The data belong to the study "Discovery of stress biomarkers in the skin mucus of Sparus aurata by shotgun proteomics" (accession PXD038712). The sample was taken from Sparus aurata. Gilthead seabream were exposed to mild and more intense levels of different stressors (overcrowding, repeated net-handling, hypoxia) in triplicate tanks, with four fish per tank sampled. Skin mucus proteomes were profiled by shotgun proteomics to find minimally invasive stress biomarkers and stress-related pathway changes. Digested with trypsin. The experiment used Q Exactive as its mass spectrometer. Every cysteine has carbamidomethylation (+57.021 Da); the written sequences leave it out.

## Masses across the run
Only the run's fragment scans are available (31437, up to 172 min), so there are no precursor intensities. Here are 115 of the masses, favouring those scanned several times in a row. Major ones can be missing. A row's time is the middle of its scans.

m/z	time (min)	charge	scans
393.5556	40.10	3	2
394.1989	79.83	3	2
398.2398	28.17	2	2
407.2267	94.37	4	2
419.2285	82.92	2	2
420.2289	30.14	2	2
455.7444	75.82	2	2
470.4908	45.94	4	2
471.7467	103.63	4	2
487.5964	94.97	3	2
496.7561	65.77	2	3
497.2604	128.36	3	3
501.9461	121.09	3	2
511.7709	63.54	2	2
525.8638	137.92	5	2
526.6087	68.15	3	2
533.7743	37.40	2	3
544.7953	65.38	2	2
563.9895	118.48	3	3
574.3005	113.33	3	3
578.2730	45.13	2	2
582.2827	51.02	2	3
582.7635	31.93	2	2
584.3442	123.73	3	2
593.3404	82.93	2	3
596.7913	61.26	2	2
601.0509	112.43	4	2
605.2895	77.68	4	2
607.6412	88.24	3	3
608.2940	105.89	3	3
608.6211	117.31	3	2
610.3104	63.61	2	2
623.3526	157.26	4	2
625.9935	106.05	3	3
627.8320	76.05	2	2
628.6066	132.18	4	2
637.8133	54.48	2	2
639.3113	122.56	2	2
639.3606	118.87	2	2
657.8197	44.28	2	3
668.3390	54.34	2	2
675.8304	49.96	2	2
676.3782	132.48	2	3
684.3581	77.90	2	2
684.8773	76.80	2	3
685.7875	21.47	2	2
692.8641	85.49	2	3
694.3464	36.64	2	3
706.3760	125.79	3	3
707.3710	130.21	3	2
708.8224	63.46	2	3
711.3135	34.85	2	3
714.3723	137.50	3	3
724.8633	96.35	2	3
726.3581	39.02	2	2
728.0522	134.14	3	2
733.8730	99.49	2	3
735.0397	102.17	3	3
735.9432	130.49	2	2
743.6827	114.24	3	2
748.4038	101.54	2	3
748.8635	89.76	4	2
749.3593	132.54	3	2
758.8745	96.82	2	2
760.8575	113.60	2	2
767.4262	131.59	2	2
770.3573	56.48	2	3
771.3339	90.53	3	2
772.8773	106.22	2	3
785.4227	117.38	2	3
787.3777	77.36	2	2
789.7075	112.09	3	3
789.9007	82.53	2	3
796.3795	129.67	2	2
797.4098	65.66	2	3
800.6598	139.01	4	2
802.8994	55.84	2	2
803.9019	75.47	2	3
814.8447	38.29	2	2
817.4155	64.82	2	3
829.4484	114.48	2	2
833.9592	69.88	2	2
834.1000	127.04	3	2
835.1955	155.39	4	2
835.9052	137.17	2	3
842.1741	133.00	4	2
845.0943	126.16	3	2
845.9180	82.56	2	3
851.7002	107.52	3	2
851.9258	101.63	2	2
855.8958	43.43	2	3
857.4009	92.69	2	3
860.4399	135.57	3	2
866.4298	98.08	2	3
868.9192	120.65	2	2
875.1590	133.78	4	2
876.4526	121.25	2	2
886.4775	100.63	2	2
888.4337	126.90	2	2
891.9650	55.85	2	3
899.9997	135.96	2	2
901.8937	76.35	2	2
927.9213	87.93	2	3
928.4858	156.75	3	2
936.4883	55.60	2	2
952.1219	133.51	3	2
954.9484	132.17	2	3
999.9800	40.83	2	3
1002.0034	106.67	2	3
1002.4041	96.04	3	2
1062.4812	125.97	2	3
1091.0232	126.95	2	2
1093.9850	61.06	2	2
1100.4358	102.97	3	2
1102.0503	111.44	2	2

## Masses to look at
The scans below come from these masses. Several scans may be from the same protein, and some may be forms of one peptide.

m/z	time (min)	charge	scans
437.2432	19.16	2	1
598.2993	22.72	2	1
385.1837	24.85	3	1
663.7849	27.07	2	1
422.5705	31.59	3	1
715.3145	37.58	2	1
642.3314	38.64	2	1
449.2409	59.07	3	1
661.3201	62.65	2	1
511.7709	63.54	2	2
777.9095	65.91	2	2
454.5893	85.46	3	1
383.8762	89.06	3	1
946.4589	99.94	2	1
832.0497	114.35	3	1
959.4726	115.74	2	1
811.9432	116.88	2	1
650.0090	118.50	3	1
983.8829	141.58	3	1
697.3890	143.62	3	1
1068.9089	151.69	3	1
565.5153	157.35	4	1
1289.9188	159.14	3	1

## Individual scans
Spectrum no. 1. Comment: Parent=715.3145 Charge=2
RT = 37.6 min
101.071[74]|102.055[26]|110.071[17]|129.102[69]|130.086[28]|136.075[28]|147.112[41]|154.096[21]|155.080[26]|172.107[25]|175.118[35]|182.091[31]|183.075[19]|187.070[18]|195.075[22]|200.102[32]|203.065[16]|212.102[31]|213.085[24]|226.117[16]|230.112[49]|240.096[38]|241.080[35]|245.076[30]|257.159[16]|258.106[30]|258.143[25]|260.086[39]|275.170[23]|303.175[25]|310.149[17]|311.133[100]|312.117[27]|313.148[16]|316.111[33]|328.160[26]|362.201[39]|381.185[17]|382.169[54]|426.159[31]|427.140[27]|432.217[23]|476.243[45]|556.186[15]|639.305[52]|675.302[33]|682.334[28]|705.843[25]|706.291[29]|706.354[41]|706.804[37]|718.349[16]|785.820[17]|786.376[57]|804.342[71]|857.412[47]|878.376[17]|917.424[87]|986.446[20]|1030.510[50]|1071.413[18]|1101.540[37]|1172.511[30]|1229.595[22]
Likeliest peptide: QEADEAFYNSQK [99%]
Source protein: TBC1 domain family member 4 (TBC1D4, A0A671UY36)
What each peak is:
  101.071 a_1
  102.055 imm. E
  129.102 y_1-H2O
  130.086 y_1-NH3
  136.075 imm. Y
  147.112 y_1
  187.070 int. AD
  230.112 a_2
  240.096 b_2-H2O
  241.080 b_2-NH3
  245.076 int. DE
  257.159 y_2-H2O
  258.106 b_2
  258.143 y_2-NH3
  275.170 y_2
  311.133 b_3-H2O
  312.117 b_3-NH3
  316.111 int. EAD
  362.201 y_3
  426.159 b_4-H2O
  427.140 b_4-NH3
  476.243 y_4
  556.186 b_5-NH3
  639.305 y_5
  706.804 prec-NH3²⁺
  786.376 y_6
  857.412 y_7
  986.446 y_8
  1172.511 y_10

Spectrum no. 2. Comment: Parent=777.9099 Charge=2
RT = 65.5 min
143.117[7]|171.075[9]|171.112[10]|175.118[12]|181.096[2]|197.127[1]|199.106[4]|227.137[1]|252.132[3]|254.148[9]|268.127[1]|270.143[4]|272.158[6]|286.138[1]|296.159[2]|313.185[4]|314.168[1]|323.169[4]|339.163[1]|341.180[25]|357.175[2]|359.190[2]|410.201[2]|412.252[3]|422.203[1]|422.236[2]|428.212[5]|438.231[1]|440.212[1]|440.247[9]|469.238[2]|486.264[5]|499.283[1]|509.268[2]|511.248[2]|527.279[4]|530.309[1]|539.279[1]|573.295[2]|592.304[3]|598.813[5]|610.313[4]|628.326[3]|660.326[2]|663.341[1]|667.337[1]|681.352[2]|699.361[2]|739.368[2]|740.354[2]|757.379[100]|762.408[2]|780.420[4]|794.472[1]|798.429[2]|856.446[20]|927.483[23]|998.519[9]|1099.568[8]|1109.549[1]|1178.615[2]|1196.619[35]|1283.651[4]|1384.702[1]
Likeliest peptide: GLTSPTAAVPSSPVDR [99%]
Source protein: Caveolae associated protein 2a (CAVIN2, A0A671W2Q9)
What each peak is:
  143.117 a_2
  171.112 b_2
  175.118 y_1
  181.096 int. PT-H2O
  197.127 int. VP
  199.106 int. PT
  252.132 int. PTA-H2O
  254.148 b_3-H2O
  268.127 int. TSP-H2O
  270.143 int. PTA
  272.158 b_3
  286.138 int. TSP
  341.180 b_4-H2O
  357.175 int. SPTA
  359.190 b_4
  438.231 b_5-H2O
  440.247 int. PTAAV
  469.238 y_4-NH3
  486.264 y_4
  539.279 b_6-H2O
  573.295 y_5
  598.813 y_12²⁺
  610.313 b_7-H2O
  628.326 b_7
  660.326 y_6
  681.352 b_8-H2O
  699.361 b_8
  739.368 y_7-H2O
  740.354 y_7-NH3
  757.379 y_7
  780.420 b_9-H2O
  798.429 b_9
  856.446 y_8
  927.483 y_9
  998.519 y_10
  1099.568 y_11
  1178.615 y_12-H2O
  1196.619 y_12
  1283.651 y_13
  1384.702 y_14

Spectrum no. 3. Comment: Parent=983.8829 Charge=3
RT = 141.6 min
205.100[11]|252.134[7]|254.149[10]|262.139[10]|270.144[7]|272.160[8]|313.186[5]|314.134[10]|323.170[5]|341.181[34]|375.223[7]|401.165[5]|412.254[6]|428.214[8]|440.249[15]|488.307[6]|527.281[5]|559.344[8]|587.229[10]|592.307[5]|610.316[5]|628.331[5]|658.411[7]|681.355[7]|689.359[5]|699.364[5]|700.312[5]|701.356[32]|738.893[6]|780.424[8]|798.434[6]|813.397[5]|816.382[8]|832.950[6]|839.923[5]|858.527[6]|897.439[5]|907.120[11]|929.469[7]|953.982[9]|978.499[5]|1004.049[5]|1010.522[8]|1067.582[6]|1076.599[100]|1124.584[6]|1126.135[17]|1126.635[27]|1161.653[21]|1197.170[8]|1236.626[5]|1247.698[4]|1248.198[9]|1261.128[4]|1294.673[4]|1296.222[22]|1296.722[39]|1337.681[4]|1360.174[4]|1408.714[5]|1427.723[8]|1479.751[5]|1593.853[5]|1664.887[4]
Compared with scan 2, the neutral mass is about 1394.82 Da heavier. Shared peaks include that scan's b_3, b_7, b_8 and b_9. Moved by the same mass, divided by the ion's charge: scan 2's y_12²⁺ to 1296.222 (y_26²⁺ here).
Likeliest peptide: GLTSPTAAVPSSPVDRGQVSAITVVALLDK [90%]
Source protein: Caveolae associated protein 2a (CAVIN2, A0A671W2Q9)
What each peak is:
  252.134 int. PTA-H2O
  254.149 b_3-H2O
  262.139 y_2
  270.144 int. PTA
  272.160 b_3
  341.181 b_4-H2O
  375.223 y_3
  440.249 int. PTAAV
  488.307 y_4
  559.344 y_5
  610.316 b_7-H2O
  628.331 b_7
  658.411 y_6
  681.355 b_8-H2O
  699.364 b_8
  780.424 b_9-H2O
  798.434 b_9
  858.527 y_8
  1076.599 y_21²⁺
  1126.135 y_22²⁺
  1126.635 y_22²⁺ 13C
  1161.653 y_23²⁺
  1197.170 y_24²⁺
  1247.698 y_25²⁺
  1248.198 y_25²⁺ 13C
  1296.222 y_26²⁺
  1296.722 y_26²⁺ 13C
Likely also present: TMPTDSADLLLDAQAATGHIIDPTNNQK, 3+, precursor 984.48. Ions: y_6 701.356, y_7 816.382, y_8 929.469, y_11 1236.626, y_12 1337.681, y_13 1408.714, y_14 1479.751

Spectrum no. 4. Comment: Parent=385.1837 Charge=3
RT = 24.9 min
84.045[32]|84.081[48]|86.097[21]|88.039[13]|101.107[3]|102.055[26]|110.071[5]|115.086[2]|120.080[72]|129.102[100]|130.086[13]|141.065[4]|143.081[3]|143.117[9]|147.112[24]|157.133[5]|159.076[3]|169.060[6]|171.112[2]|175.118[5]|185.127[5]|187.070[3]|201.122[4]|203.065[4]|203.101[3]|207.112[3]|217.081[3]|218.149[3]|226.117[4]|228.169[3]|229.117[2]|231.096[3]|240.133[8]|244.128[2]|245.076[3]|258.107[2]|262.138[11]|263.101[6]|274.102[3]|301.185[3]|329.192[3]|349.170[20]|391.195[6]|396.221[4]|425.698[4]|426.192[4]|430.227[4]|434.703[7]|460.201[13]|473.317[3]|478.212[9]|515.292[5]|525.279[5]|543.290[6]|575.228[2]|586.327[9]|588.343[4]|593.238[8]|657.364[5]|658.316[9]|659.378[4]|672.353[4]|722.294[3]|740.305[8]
Likeliest peptide: EGVKFDESDK [99%]
Source protein: Endoplasmin (HSP90B1, A0A671XH81)
What each peak is:
  84.045 imm. E-H2O
  84.081 imm. K-NH3
  88.039 imm. D
  101.107 imm. K
  102.055 a_1
  120.080 imm. F
  129.102 y_1-H2O
  130.086 y_1-NH3
  147.112 y_1
  159.076 a_2
  169.060 b_2-H2O
  187.070 b_2
  203.065 int. SD
  217.081 int. ES
  228.169 int. VK
  231.096 y_4-NH3²⁺
  244.128 y_2-H2O
  245.076 int. DE
  262.138 y_2
  263.101 int. FD
  349.170 y_3
  391.195 int. KFD
  396.221 b_4-H2O
  425.698 y_7-H2O²⁺
  426.192 y_7-NH3²⁺
  434.703 y_7²⁺
  460.201 y_4-H2O
  478.212 y_4
  543.290 b_5-H2O
  575.228 y_5-H2O
  593.238 y_5
  658.316 b_6-H2O
  722.294 y_6-H2O
  740.305 y_6
Likely also present: IAASVPGR, 2+, precursor 385.73. Ions: y_1 175.118, b_2 185.127, y_3 329.192, y_5 515.292, y_6 586.327, y_7 657.364

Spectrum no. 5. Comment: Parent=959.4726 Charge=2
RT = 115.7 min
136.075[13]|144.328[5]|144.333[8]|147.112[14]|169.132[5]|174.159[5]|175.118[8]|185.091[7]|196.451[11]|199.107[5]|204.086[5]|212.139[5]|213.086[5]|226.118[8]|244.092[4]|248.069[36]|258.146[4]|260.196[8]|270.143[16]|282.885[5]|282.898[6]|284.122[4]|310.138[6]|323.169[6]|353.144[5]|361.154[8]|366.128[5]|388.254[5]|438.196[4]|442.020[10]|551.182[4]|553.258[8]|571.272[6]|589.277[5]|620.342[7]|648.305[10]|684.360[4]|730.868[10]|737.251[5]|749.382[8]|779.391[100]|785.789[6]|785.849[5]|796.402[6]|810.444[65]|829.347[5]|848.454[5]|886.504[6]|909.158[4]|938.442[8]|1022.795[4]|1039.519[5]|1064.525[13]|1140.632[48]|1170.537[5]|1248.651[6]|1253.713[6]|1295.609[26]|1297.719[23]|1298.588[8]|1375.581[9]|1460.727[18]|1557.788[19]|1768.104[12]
Likeliest peptide: SCLPPDALTDVEMTQIK [99%]
Source protein: TBC1 domain family member 4 (TBC1D4, A0A671UY36)
What each peak is:
  147.112 y_1
  248.069 b_2
  260.196 y_2
  284.122 int. PDA
  310.138 int. PPD
  361.154 b_3
  388.254 y_3
  620.342 y_5
  730.868 y_13²⁺
  749.382 y_6
  779.391 y_14²⁺
  848.454 y_7
  1064.525 y_9
  1248.651 y_11
  1298.588 b_12
  1460.727 y_13
  1557.788 y_14

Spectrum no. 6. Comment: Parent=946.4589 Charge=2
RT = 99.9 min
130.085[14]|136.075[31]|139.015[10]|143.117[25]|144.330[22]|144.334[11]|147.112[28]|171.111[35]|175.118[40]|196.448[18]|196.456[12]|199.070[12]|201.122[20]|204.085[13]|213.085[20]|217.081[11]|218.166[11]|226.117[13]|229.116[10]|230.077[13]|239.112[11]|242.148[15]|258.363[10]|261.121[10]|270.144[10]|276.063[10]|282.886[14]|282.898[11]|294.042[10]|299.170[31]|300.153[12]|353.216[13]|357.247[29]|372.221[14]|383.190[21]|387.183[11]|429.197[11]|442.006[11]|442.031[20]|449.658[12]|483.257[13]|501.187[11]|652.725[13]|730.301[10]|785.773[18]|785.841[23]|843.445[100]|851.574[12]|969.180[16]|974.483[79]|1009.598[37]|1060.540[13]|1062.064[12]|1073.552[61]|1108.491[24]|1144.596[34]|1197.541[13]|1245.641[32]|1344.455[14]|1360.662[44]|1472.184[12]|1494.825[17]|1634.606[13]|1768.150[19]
Likeliest peptide: AVETMDTAVMPCQALVR [99%]
Source protein: Cytoskeleton associated protein 5 (CKAP5, A0A671X8D2)
What each peak is:
  143.117 a_2
  171.111 b_2
  175.118 y_1
  300.153 b_3
  383.190 b_4-H2O
  387.183 int. DTAV
  730.301 b_7-H2O
  843.445 y_7
  974.483 y_8
  1073.552 y_9
  1144.596 y_10
  1245.641 y_11
  1360.662 y_12

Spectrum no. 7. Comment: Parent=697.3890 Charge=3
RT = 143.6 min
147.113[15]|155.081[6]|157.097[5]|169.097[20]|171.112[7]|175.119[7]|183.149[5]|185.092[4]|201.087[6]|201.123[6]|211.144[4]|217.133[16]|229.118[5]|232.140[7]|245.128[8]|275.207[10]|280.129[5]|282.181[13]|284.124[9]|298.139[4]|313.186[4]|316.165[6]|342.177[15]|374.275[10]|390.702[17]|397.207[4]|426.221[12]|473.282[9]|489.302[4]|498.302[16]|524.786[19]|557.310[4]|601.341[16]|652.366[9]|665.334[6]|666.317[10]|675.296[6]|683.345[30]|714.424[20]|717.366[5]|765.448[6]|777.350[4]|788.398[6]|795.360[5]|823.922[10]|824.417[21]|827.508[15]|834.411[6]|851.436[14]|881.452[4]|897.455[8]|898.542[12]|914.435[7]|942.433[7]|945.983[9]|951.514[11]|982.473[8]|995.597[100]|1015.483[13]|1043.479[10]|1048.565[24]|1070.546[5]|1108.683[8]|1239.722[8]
Likeliest peptide: QAIQQNPAMLPALLQQLGR [99%]
Source protein: UV excision repair protein RAD23 (RAD23A, A0A671XQR5)
What each peak is:
  169.097 int. PA
  171.112 int. LG
  175.119 y_1
  183.149 int. LP-CO
  211.144 int. LP
  232.140 y_2
  282.181 int. LPA
  313.186 b_3
  316.165 int. AML
  473.282 y_4
  498.302 y_9²⁺
  601.341 y_5
  665.334 b_6-H2O
  666.317 b_6-NH3
  683.345 b_6
  714.424 y_6
  827.508 y_7
  834.411 b_8-NH3
  851.436 b_8
  898.542 y_8
  982.473 b_9
  995.597 y_9
  1108.683 y_10
  1239.722 y_11

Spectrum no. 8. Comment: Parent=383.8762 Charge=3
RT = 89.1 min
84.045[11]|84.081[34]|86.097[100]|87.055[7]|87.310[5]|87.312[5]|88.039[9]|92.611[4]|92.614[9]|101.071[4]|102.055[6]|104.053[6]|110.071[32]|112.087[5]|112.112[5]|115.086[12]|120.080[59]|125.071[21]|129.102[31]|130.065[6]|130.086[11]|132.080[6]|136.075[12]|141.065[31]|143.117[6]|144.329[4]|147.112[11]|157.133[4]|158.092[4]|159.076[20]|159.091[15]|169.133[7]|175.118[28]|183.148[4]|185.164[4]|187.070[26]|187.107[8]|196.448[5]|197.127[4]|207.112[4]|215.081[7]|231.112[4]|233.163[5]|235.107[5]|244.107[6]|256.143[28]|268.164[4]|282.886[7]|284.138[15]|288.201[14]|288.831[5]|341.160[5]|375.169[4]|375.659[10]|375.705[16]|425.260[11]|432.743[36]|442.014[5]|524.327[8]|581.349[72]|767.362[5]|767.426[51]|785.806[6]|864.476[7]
Likeliest peptide: ADVPWGVHLR [99%]
Source protein: Protein FAM151A (FAM151A, A0A671XTI7)
What each peak is:
  86.097 imm. L/I
  88.039 imm. D
  110.071 imm. H
  112.087 imm. R-NH3
  158.092 y_1-NH3
  159.076 a_2
  159.091 imm. W
  169.133 int. VP-CO
  175.118 y_1
  187.070 b_2
  197.127 int. VP
  244.107 int. WG
  256.143 int. PW-CO
  284.138 int. PW
  288.201 y_2
  288.831 y_7³⁺
  341.160 int. PWG
  375.705 y_6-NH3²⁺
  425.260 y_3
  432.743 y_7²⁺
  524.327 y_4
  581.349 y_5
  767.426 y_6
  864.476 y_7

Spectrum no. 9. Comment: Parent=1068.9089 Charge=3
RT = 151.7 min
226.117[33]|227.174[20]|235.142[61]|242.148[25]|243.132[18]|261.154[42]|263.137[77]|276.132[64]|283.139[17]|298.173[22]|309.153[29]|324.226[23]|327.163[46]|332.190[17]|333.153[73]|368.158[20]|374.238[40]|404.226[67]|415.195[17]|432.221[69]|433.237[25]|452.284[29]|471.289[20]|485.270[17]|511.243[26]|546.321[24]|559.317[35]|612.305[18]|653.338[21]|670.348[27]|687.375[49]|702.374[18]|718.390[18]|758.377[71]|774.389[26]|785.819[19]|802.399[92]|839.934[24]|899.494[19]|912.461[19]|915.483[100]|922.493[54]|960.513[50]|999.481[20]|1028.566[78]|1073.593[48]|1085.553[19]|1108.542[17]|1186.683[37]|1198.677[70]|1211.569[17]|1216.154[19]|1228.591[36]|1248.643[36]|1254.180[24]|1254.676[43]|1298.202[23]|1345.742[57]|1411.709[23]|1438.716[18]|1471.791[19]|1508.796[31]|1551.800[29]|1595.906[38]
Likeliest peptide: YVVTFSPLLDTKEDPQ(deam)AIIIWDILTGQK [25%]; YVVTFSPLLDTKEDPQAIIIWDILTGQK isolated at M+1 [15%]; another sequence or form [60%]
Deamidation and a 13C precursor both add about 1 Da.
Source protein: Eukaryotic translation initiation factor 3 subunit B (EIF3B, A0A671UYD8), if the peptide is right
What each peak is (best match):
  235.142 a_2
  263.137 b_2
  298.173 int. SPL
  324.226 int. PLL
  332.190 y_3
  415.195 int. IWD
  433.237 y_4
  546.321 y_5
  912.461 y_16-NH3²⁺
  960.513 y_8
  1073.593 y_9
  1186.683 y_10
  1216.154 b_21²⁺
  1254.676 y_22²⁺
  1298.202 y_23²⁺
  1471.791 y_26²⁺

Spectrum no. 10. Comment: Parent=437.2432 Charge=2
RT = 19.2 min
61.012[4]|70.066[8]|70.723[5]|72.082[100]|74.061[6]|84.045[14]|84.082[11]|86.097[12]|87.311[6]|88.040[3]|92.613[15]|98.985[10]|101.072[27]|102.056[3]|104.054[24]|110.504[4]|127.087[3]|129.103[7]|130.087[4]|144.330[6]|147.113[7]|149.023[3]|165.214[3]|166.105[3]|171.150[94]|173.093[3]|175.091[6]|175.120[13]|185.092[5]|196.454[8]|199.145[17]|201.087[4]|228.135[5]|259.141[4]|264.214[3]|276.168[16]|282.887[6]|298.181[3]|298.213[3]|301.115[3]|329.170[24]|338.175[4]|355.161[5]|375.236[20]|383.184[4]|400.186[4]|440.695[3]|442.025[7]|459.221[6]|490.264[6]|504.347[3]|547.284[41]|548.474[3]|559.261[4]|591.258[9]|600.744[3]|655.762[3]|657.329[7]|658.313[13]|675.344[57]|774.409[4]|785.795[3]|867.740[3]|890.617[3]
Likeliest peptide: VVQGDVTR [99%]
Source protein: Caveolae associated protein 2a (CAVIN2, A0A671W2Q9)
What each peak is:
  72.082 imm. V
  74.061 imm. T
  84.045 imm. Q-NH3
  88.040 imm. D
  101.072 imm. Q
  171.150 a_2
  175.120 y_1
  199.145 b_2
  228.135 int. VQ
  259.141 y_2-NH3
  276.168 y_2
  301.115 int. QGD
  329.170 y_6-H2O²⁺
  338.175 y_6²⁺
  375.236 y_3
  400.186 int. VQGD
  490.264 y_4
  547.284 y_5
  657.329 y_6-H2O
  658.313 y_6-NH3
  675.344 y_6
  774.409 y_7

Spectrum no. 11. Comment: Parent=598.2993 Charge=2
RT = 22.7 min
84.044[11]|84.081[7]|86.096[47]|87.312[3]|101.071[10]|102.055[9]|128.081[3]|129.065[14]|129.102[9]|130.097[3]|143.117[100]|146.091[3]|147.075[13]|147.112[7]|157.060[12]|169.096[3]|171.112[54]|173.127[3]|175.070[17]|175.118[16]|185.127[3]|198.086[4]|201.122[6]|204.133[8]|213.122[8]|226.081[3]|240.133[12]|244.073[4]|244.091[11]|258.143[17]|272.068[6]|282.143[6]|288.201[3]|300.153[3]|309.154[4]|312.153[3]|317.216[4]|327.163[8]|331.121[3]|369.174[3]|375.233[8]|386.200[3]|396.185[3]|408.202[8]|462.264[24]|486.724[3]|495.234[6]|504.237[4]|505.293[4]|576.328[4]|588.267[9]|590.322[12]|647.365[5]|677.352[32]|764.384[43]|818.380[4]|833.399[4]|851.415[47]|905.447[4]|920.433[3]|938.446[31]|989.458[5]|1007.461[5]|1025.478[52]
Likeliest peptide: GLSSSSSQSSLR [99%]
Source protein: TBC1 domain family member 4 (TBC1D4, A0A671UY36)
What each peak is:
  84.044 imm. Q-NH3
  86.096 imm. L/I
  101.071 imm. Q
  143.117 a_2
  147.075 int. SS-CO
  157.060 int. SS-H2O
  171.112 b_2
  173.127 int. LS-CO
  175.070 int. SS
  175.118 y_1
  201.122 int. LS
  240.133 b_3-H2O
  258.143 b_3
  288.201 y_2
  327.163 b_4-H2O
  375.233 y_3
  462.264 y_4
  504.237 y_10-H2O²⁺
  590.322 y_5
  677.352 y_6
  764.384 y_7
  833.399 y_8-H2O
  851.415 y_8
  920.433 y_9-H2O
  938.446 y_9
  1007.461 y_10-H2O
  1025.478 y_10

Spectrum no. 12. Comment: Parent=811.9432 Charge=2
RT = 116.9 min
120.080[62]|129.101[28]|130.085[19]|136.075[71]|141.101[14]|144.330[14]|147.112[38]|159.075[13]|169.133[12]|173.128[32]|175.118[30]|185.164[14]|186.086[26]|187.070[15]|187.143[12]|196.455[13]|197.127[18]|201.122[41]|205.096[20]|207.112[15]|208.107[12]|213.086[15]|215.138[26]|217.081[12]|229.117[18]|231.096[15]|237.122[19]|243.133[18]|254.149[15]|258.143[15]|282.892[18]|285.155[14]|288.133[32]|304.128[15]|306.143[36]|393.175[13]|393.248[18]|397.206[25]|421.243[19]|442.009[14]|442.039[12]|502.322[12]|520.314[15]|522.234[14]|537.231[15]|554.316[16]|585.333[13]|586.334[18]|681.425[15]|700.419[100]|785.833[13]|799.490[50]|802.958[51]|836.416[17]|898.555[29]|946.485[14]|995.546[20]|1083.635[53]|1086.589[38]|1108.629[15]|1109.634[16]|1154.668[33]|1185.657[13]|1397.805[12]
Likeliest peptide: FGTYAGQVVPTILEK [99%]
Source protein: Cytoskeleton associated protein 5 (CKAP5, A0A671X8D2)
What each peak is:
  120.080 imm. F
  129.101 y_1-H2O
  130.085 y_1-NH3
  136.075 imm. Y
  147.112 y_1
  159.075 int. GT
  169.133 int. VP-CO
  186.086 int. GQ
  187.143 int. TI-CO
  197.127 int. VP
  205.096 b_2
  215.138 int. TI
  243.133 int. LE
  258.143 y_2-H2O
  285.155 int. GQV
  288.133 b_3-H2O
  306.143 b_3
  393.175 int. GTYA
  502.322 y_4
  522.234 b_5-H2O
  554.316 int. PTILE
  700.419 y_6
  799.490 y_7
  898.555 y_8
  1083.635 y_10
  1154.668 y_11

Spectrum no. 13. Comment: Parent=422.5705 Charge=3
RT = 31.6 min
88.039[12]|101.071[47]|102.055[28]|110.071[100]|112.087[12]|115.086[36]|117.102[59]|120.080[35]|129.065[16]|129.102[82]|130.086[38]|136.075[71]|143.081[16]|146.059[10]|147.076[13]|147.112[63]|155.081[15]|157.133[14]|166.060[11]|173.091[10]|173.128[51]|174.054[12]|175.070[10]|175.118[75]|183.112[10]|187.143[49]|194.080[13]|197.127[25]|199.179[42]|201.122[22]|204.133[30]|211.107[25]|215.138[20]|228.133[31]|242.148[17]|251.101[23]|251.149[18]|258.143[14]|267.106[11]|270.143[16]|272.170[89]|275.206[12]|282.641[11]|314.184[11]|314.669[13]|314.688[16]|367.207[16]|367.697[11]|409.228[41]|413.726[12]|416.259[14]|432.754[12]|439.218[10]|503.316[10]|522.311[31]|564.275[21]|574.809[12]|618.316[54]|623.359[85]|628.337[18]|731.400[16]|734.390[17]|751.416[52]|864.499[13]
Likeliest peptide: VQSSLQTLHPR [99%]
Source protein: Nicotinate phosphoribosyltransferase (NAPRT, A0A671WFT6)
What each peak is:
  101.071 imm. Q
  110.071 imm. H
  112.087 imm. R-NH3
  175.118 y_1
  211.107 b_2-NH3
  228.133 b_2
  272.170 y_2
  367.207 y_6-H2O²⁺
  367.697 y_6-NH3²⁺
  409.228 y_3
  432.754 y_7²⁺
  522.311 y_4
  574.809 y_10-H2O²⁺
  623.359 y_5
  734.390 y_6-NH3
  751.416 y_6
  864.499 y_7

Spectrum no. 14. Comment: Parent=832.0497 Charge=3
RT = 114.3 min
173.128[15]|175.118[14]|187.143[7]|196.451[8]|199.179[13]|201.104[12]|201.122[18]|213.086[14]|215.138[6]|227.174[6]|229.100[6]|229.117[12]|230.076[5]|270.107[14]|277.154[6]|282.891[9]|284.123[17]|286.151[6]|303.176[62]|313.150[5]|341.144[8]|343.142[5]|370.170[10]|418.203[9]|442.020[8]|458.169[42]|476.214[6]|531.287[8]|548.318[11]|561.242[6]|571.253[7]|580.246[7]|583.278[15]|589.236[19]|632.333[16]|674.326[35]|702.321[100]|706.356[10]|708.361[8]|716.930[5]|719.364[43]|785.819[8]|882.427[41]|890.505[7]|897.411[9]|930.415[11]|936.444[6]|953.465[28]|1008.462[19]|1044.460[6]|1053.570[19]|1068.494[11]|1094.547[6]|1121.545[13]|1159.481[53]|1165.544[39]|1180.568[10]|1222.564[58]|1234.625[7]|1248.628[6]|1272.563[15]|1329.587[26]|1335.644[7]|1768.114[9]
Likeliest peptide: GDREMIPMNDLGPDAYSTLDQR [99%]
Source protein: Catenin delta 1 (CTNND1, A0A671YXH2)
What each peak is:
  175.118 y_1
  187.143 int. TL-CO
  201.104 int. PM-CO
  201.122 int. DL-CO
  213.086 int. PD
  215.138 int. TL
  229.100 int. PM
  229.117 int. DL
  230.076 int. ND
  270.107 int. GPD
  284.123 int. PDA
  286.151 y_2-NH3
  303.176 y_2
  341.144 int. GPDA
  343.142 int. PMN
  418.203 y_3
  458.169 int. PMND
  531.287 y_4
  561.242 a_5
  571.253 int. PMNDL
  580.246 b_10²⁺
  583.278 y_10²⁺
  589.236 b_5
  632.333 y_5
  674.326 a_6
  702.321 b_6
  719.364 y_6
  882.427 y_7
  930.415 b_8
  936.444 y_8-NH3
  953.465 y_8
  1044.460 b_9
  1068.494 y_9
  1159.481 b_10
  1165.544 y_10
  1222.564 y_11
  1272.563 b_11
  1329.587 b_12
  1335.644 y_12

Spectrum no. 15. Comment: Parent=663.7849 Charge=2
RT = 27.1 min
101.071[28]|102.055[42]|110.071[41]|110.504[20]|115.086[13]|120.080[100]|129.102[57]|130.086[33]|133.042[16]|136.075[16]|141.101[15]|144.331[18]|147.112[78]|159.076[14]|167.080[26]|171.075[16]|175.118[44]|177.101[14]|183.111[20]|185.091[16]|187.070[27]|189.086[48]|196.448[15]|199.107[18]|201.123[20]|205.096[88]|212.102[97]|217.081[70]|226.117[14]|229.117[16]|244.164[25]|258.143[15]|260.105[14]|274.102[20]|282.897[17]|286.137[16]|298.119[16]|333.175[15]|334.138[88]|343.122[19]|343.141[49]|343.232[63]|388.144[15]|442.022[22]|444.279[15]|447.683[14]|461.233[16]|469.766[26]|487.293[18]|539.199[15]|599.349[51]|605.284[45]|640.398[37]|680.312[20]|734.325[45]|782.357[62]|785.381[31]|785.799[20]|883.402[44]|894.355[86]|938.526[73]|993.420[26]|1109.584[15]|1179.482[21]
Likeliest peptide: FGEVCEGSQGEK [99%]
Source protein: NLR family CARD domain-containing protein 3-like (nlrc3l1, A0A671W540)
What each peak is:
  101.071 imm. Q
  102.055 imm. E
  120.080 imm. F
  129.102 y_1-H2O
  130.086 y_1-NH3
  133.042 imm. C(cam)
  147.112 y_1
  177.101 a_2
  205.096 b_2
  258.143 y_2-H2O
  274.102 int. EGS
  286.137 int. GEV
  333.175 y_3
  334.138 b_3
  447.683 y_8²⁺
  461.233 y_4
  605.284 y_6
  734.325 y_7
  894.355 y_8
  993.420 y_9
  1179.482 y_11

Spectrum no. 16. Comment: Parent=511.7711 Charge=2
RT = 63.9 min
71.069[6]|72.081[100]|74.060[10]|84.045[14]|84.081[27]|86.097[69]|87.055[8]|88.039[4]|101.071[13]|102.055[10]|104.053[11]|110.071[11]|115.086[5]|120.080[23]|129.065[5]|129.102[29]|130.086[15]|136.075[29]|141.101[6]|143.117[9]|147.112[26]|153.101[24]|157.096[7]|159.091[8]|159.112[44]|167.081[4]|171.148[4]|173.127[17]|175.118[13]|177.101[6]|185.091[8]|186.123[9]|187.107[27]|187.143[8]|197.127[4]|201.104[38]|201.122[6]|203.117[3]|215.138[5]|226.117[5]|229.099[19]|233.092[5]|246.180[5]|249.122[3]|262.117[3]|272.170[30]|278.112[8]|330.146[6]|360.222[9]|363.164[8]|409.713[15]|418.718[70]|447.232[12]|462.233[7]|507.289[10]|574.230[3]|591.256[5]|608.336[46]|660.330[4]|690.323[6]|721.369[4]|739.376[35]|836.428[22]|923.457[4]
Likeliest peptide: VSPMTFNVK [99%]
Source protein: Caveolae associated protein 2a (CAVIN2, A0A671W2Q9)
What each peak is:
  72.081 imm. V
  74.060 imm. T
  84.081 imm. K-NH3
  87.055 imm. N
  104.053 imm. M
  120.080 imm. F
  129.102 y_1-H2O
  130.086 y_1-NH3
  147.112 y_1
  157.096 int. SP-CO
  159.112 a_2
  167.081 int. SP-H2O
  185.091 int. SP
  187.107 b_2
  201.104 int. PM-CO
  229.099 int. PM
  233.092 int. MT
  246.180 y_2
  249.122 int. TF
  262.117 int. FN
  330.146 int. PMT
  360.222 y_3
  363.164 int. TFN
  409.713 y_7-H2O²⁺
  418.718 y_7²⁺
  462.233 y_8²⁺
  507.289 y_4
  591.256 int. PMTFN
  608.336 y_5
  690.323 int. PMTFNV
  721.369 y_6-H2O
  739.376 y_6
  836.428 y_7
  923.457 y_8

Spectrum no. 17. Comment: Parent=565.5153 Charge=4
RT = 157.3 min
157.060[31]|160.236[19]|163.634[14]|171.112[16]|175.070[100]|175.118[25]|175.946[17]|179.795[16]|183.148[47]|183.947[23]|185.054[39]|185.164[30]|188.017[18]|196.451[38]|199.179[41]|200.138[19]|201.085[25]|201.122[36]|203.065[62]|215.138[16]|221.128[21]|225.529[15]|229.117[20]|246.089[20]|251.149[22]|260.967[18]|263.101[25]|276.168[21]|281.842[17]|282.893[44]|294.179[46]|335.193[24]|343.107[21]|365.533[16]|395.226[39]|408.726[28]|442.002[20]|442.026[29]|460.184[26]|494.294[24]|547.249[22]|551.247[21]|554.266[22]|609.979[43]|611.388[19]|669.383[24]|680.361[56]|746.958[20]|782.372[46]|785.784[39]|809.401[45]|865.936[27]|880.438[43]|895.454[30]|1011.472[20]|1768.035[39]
Likeliest peptide: DSDDPLAHIHFMAEGEVTFK [90%]
Source protein: Endoplasmin (HSP90B1, A0A671XH81)
What each peak is:
  175.070 a_2
  185.054 b_2-H2O
  203.065 b_2
  276.168 y_2-H2O
  294.179 y_2
  395.226 y_3
  494.294 y_4
  551.247 b_10²⁺
  669.383 int. PLAHIH
  680.361 y_6
  809.401 y_7
  880.438 y_8
  1011.472 y_9

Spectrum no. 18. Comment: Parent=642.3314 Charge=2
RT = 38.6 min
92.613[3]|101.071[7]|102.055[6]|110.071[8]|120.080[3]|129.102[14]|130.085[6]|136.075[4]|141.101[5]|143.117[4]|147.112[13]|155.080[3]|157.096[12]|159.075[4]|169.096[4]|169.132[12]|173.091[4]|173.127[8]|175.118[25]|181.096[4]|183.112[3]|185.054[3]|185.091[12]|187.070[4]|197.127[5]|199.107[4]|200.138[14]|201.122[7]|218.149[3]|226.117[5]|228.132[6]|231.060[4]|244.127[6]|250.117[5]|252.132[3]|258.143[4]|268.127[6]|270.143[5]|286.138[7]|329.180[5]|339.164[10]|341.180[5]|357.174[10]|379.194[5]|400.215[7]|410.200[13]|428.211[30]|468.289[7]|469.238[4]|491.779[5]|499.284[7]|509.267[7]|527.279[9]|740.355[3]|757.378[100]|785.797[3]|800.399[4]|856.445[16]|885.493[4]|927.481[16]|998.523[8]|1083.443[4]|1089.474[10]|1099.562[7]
Against scan 2, the neutral mass is about 271.16 Da lighter. The peaks in common include scan 2's y_1, y_7, y_8, y_9, y_10 and y_11. Moved by the same mass: that scan's b_7 to 357.174 (b_4 here), b_8 to 428.211 (b_5 here), b_9 to 527.279 (b_6 here).
Likeliest peptide: SPTAAVPSSPVDR [99%]
Source protein: Caveolae associated protein 2a (CAVIN2, A0A671W2Q9)
What each peak is:
  155.080 int. TA-H2O
  157.096 a_2
  169.132 int. VP-CO
  173.091 int. TA
  175.118 y_1
  181.096 int. PT-H2O
  185.091 b_2
  197.127 int. VP
  199.107 int. PT
  226.117 int. TAA-H2O
  244.127 int. TAA
  252.132 int. PTA-H2O
  258.143 a_3
  268.127 b_3-H2O
  270.143 int. PTA
  286.138 b_3
  329.180 a_4
  339.164 b_4-H2O
  341.180 int. PTAA
  357.174 b_4
  379.194 y_7²⁺
  400.215 a_5
  410.200 b_5-H2O
  428.211 b_5
  469.238 y_4-NH3
  499.284 a_6
  509.267 b_6-H2O
  527.279 b_6
  740.355 y_7-NH3
  757.378 y_7
  856.445 y_8
  927.481 y_9
  998.523 y_10
  1099.562 y_11

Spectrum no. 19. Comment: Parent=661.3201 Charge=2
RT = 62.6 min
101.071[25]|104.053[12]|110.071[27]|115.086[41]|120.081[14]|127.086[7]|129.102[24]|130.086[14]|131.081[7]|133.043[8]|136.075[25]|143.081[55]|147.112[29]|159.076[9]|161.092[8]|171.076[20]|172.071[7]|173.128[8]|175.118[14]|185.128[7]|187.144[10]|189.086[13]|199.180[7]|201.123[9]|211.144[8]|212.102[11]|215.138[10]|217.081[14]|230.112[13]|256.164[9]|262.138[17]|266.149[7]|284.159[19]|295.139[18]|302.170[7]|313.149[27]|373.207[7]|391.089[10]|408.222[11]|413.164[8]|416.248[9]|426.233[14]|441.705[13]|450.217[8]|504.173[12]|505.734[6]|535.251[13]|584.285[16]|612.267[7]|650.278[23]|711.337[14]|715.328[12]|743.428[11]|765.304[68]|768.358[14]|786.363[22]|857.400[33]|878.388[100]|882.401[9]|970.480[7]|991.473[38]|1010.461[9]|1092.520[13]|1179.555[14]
Likeliest peptide: AASTLIDDCIDK [99%]
Source protein: TBC1 domain family member 4 (TBC1D4, A0A671UY36)
What each peak is:
  115.086 a_2
  129.102 y_1-H2O
  130.086 y_1-NH3
  131.081 int. AS-CO
  133.043 imm. C(cam)
  143.081 b_2
  147.112 y_1
  159.076 int. AS
  161.092 int. ST-CO
  171.076 int. ST-H2O
  187.144 int. TL-CO
  189.086 int. ST
  212.102 b_3-H2O
  215.138 int. TL
  230.112 b_3
  262.138 y_2
  284.159 int. STL-H2O
  302.170 int. STL
  313.149 b_4-H2O
  373.207 int. ASTL
  391.089 int. DDC
  426.233 b_5-H2O
  504.173 int. IDDC
  535.251 y_4
  650.278 y_5
  765.304 y_6
  878.388 y_7
  991.473 y_8
  1092.520 y_9
  1179.555 y_10

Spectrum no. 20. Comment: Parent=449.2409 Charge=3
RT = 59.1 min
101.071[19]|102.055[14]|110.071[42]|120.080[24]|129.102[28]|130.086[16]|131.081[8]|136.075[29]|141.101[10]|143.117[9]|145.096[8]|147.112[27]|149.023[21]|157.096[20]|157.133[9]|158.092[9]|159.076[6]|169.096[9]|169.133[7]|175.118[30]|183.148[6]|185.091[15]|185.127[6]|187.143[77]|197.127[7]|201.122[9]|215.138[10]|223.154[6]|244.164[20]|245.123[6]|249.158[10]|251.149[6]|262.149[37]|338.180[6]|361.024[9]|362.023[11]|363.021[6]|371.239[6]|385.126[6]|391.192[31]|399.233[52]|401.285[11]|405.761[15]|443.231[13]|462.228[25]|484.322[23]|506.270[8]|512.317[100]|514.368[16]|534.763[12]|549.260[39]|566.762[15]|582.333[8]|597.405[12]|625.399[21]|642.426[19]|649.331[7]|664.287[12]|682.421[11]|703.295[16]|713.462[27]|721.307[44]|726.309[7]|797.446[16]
Likeliest peptide: RLELLGDSAESR [99%]
Source protein: Eukaryotic translation elongation factor 1 epsilon 1 (EEF1E1, A0A671VQ13)
What each peak is:
  102.055 imm. E
  131.081 int. SA-CO
  158.092 y_1-NH3
  159.076 int. SA
  175.118 y_1
  245.123 y_2-NH3
  262.149 y_2
  371.239 a_3
  391.192 y_3
  399.233 b_3
  443.231 prec-H2O³⁺
  462.228 y_4
  484.322 a_4
  512.317 b_4
  549.260 y_5
  597.405 a_5
  625.399 b_5
  664.287 y_6
  682.421 b_6
  703.295 y_7-H2O
  721.307 y_7
  797.446 b_7

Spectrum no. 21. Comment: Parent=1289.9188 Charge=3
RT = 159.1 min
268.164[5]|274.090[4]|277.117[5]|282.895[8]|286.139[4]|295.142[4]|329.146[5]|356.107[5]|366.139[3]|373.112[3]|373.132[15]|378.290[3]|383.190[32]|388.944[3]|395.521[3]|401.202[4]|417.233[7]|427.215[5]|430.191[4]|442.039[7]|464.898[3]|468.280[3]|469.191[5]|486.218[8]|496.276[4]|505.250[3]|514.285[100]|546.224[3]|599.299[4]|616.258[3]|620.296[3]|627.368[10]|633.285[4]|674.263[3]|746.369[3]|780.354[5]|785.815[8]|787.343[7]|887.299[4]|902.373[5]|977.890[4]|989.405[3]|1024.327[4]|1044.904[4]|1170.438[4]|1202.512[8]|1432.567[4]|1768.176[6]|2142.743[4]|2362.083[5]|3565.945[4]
Likeliest peptide: GGVDTDELDSNVDDWEEETIEFFINEEIIPLGDL [90%]
Source protein: Eukaryotic translation initiation factor 3 subunit B (EIF3B, A0A671UYD8)
What each peak is:
  268.164 int. PLG
  277.117 int. EF
  286.139 y_3-H2O
  295.142 int. FF
  329.146 b_4
  373.132 int. NEE
  383.190 int. PLGD
  417.233 y_4
  430.191 b_5
  486.218 int. INEE
  496.276 y_5-H2O
  514.285 y_5
  627.368 y_6
  674.263 b_7
  787.343 b_8
  902.373 b_9
  989.405 b_10
  1202.512 b_12
  1432.567 b_14

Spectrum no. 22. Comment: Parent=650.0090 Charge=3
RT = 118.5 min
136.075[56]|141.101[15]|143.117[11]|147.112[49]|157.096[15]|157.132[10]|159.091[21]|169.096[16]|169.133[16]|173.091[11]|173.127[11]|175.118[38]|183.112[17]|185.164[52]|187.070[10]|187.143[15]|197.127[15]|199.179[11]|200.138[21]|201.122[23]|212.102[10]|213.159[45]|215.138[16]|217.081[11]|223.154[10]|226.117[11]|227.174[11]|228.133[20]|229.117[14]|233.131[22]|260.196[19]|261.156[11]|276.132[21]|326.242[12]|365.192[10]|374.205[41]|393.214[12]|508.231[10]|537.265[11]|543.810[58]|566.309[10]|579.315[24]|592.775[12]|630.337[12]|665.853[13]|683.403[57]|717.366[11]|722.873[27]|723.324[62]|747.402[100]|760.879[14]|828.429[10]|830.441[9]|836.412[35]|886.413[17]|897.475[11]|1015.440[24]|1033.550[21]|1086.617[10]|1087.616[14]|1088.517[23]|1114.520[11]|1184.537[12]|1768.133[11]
Likeliest peptide: VLIFQEDNEIPASVM(ox)VK [90%]
Source protein: Caveolae associated protein 2a (CAVIN2, A0A671W2Q9)
What each peak is:
  147.112 y_1
  185.164 a_2
  213.159 b_2
  326.242 b_3
  374.205 y_7²⁺
  393.214 y_3
  579.315 y_5
  683.403 y_7-CH4SO
  747.402 y_7
  1088.517 b_9

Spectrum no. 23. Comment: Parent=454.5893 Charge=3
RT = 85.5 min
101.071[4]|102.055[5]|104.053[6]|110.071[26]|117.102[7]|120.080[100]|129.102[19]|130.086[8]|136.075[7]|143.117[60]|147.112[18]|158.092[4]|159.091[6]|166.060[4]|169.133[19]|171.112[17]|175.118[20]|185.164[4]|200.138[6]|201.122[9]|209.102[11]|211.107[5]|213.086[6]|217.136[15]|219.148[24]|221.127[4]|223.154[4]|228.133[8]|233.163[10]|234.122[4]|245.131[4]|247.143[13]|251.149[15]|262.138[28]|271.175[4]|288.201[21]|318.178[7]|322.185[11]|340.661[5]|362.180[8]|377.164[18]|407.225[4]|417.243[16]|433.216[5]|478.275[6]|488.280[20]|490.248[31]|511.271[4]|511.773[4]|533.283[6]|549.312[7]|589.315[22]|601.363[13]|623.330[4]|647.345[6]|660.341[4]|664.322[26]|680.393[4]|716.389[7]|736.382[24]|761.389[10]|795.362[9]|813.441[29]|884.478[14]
Likeliest peptide: VQLHAPDLAELR [99%]
Source protein: Chromosome 11 open reading frame 54 (C11orf54, A0A671U1P1)
What each peak is:
  101.071 imm. Q
  102.055 imm. E
  110.071 imm. H
  158.092 y_1-NH3
  175.118 y_1
  200.138 a_2
  211.107 b_2-NH3
  228.133 b_2
  271.175 y_2-NH3
  288.201 y_2
  322.185 int. LHA
  407.225 y_7²⁺
  417.243 y_3
  478.275 b_4
  488.280 y_4
  511.271 y_9²⁺
  511.773 y_9²⁺ 13C
  549.312 b_5
  601.363 y_5
  623.330 y_11-NH3²⁺
  716.389 y_6
  761.389 b_7
  813.441 y_7
  884.478 y_8
Likely also present: GLFVIDDK, 2+, precursor 453.75. Ions: y_1 147.112, b_2 171.112, y_2 262.138, b_3 318.178, y_3 377.164, y_4 490.248, y_5 589.315, y_6 736.382

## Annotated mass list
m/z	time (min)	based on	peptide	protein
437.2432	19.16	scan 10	VVQGDVTR	CAVIN2
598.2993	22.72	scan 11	GLSSSSSQSSLR	TBC1D4
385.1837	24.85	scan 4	EGVKFDESDK	HSP90B1
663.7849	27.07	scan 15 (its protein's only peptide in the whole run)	FGEVCEGSQGEK	nlrc3l1 (rests on one peptide)
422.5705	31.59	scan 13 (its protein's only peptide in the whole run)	VQSSLQTLHPR	NAPRT (rests on one peptide)
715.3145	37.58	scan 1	QEADEAFYNSQK	TBC1D4
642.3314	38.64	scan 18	SPTAAVPSSPVDR	CAVIN2
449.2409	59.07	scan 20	RLELLGDSAESR	EEF1E1
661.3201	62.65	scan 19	AASTLIDDCIDK	TBC1D4
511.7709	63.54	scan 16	VSPMTFNVK	CAVIN2
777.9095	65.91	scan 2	GLTSPTAAVPSSPVDR	CAVIN2
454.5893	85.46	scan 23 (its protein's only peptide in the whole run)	VQLHAPDLAELR	C11orf54 (rests on one peptide)
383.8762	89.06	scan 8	ADVPWGVHLR	FAM151A
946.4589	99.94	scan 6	AVETMDTAVMPCQALVR	CKAP5
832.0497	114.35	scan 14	GDREMIPMNDLGPDAYSTLDQR	CTNND1
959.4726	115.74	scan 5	SCLPPDALTDVEMTQIK	TBC1D4
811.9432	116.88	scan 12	FGTYAGQVVPTILEK	CKAP5
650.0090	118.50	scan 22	VLIFQEDNEIPASVM(ox)VK	CAVIN2
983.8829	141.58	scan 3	GLTSPTAAVPSSPVDRGQVSAITVVALLDK	CAVIN2
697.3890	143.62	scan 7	QAIQQNPAMLPALLQQLGR	RAD23A
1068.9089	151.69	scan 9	YVVTFSPLLDTKEDPQ(deam)AIIIWDILTGQK (only a guess)	EIF3B, if the peptide is right
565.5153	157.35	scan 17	DSDDPLAHIHFMAEGEVTFK	HSP90B1
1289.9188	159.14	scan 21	GGVDTDELDSNVDDWEEETIEFFINEEIIPLGDL	EIF3B

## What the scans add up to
- Scans 1, 5, 11 and 19: 4 peptides of TBC1 domain family member 4 (TBC1D4, A0A671UY36). These scans cover residues 37-48, 64-75, 134-145 and 1052-1068 of its 1082 residues.
- Scans 2, 3, 10, 16, 18 and 22: 6 peptides of Caveolae associated protein 2a (CAVIN2, A0A671W2Q9). These scans cover residues 60-89, 117-124, 182-198 and 338-346 of its 503 residues.
- Scans 4 and 17: 2 peptides of Endoplasmin (HSP90B1, A0A671XH81). These scans cover residues 370-389 and 599-608 of its 840 residues.
- Scans 6 and 12: 2 peptides of Cytoskeleton associated protein 5 (CKAP5, A0A671X8D2). These scans cover residues 354-368 and 613-629 of its 2036 residues.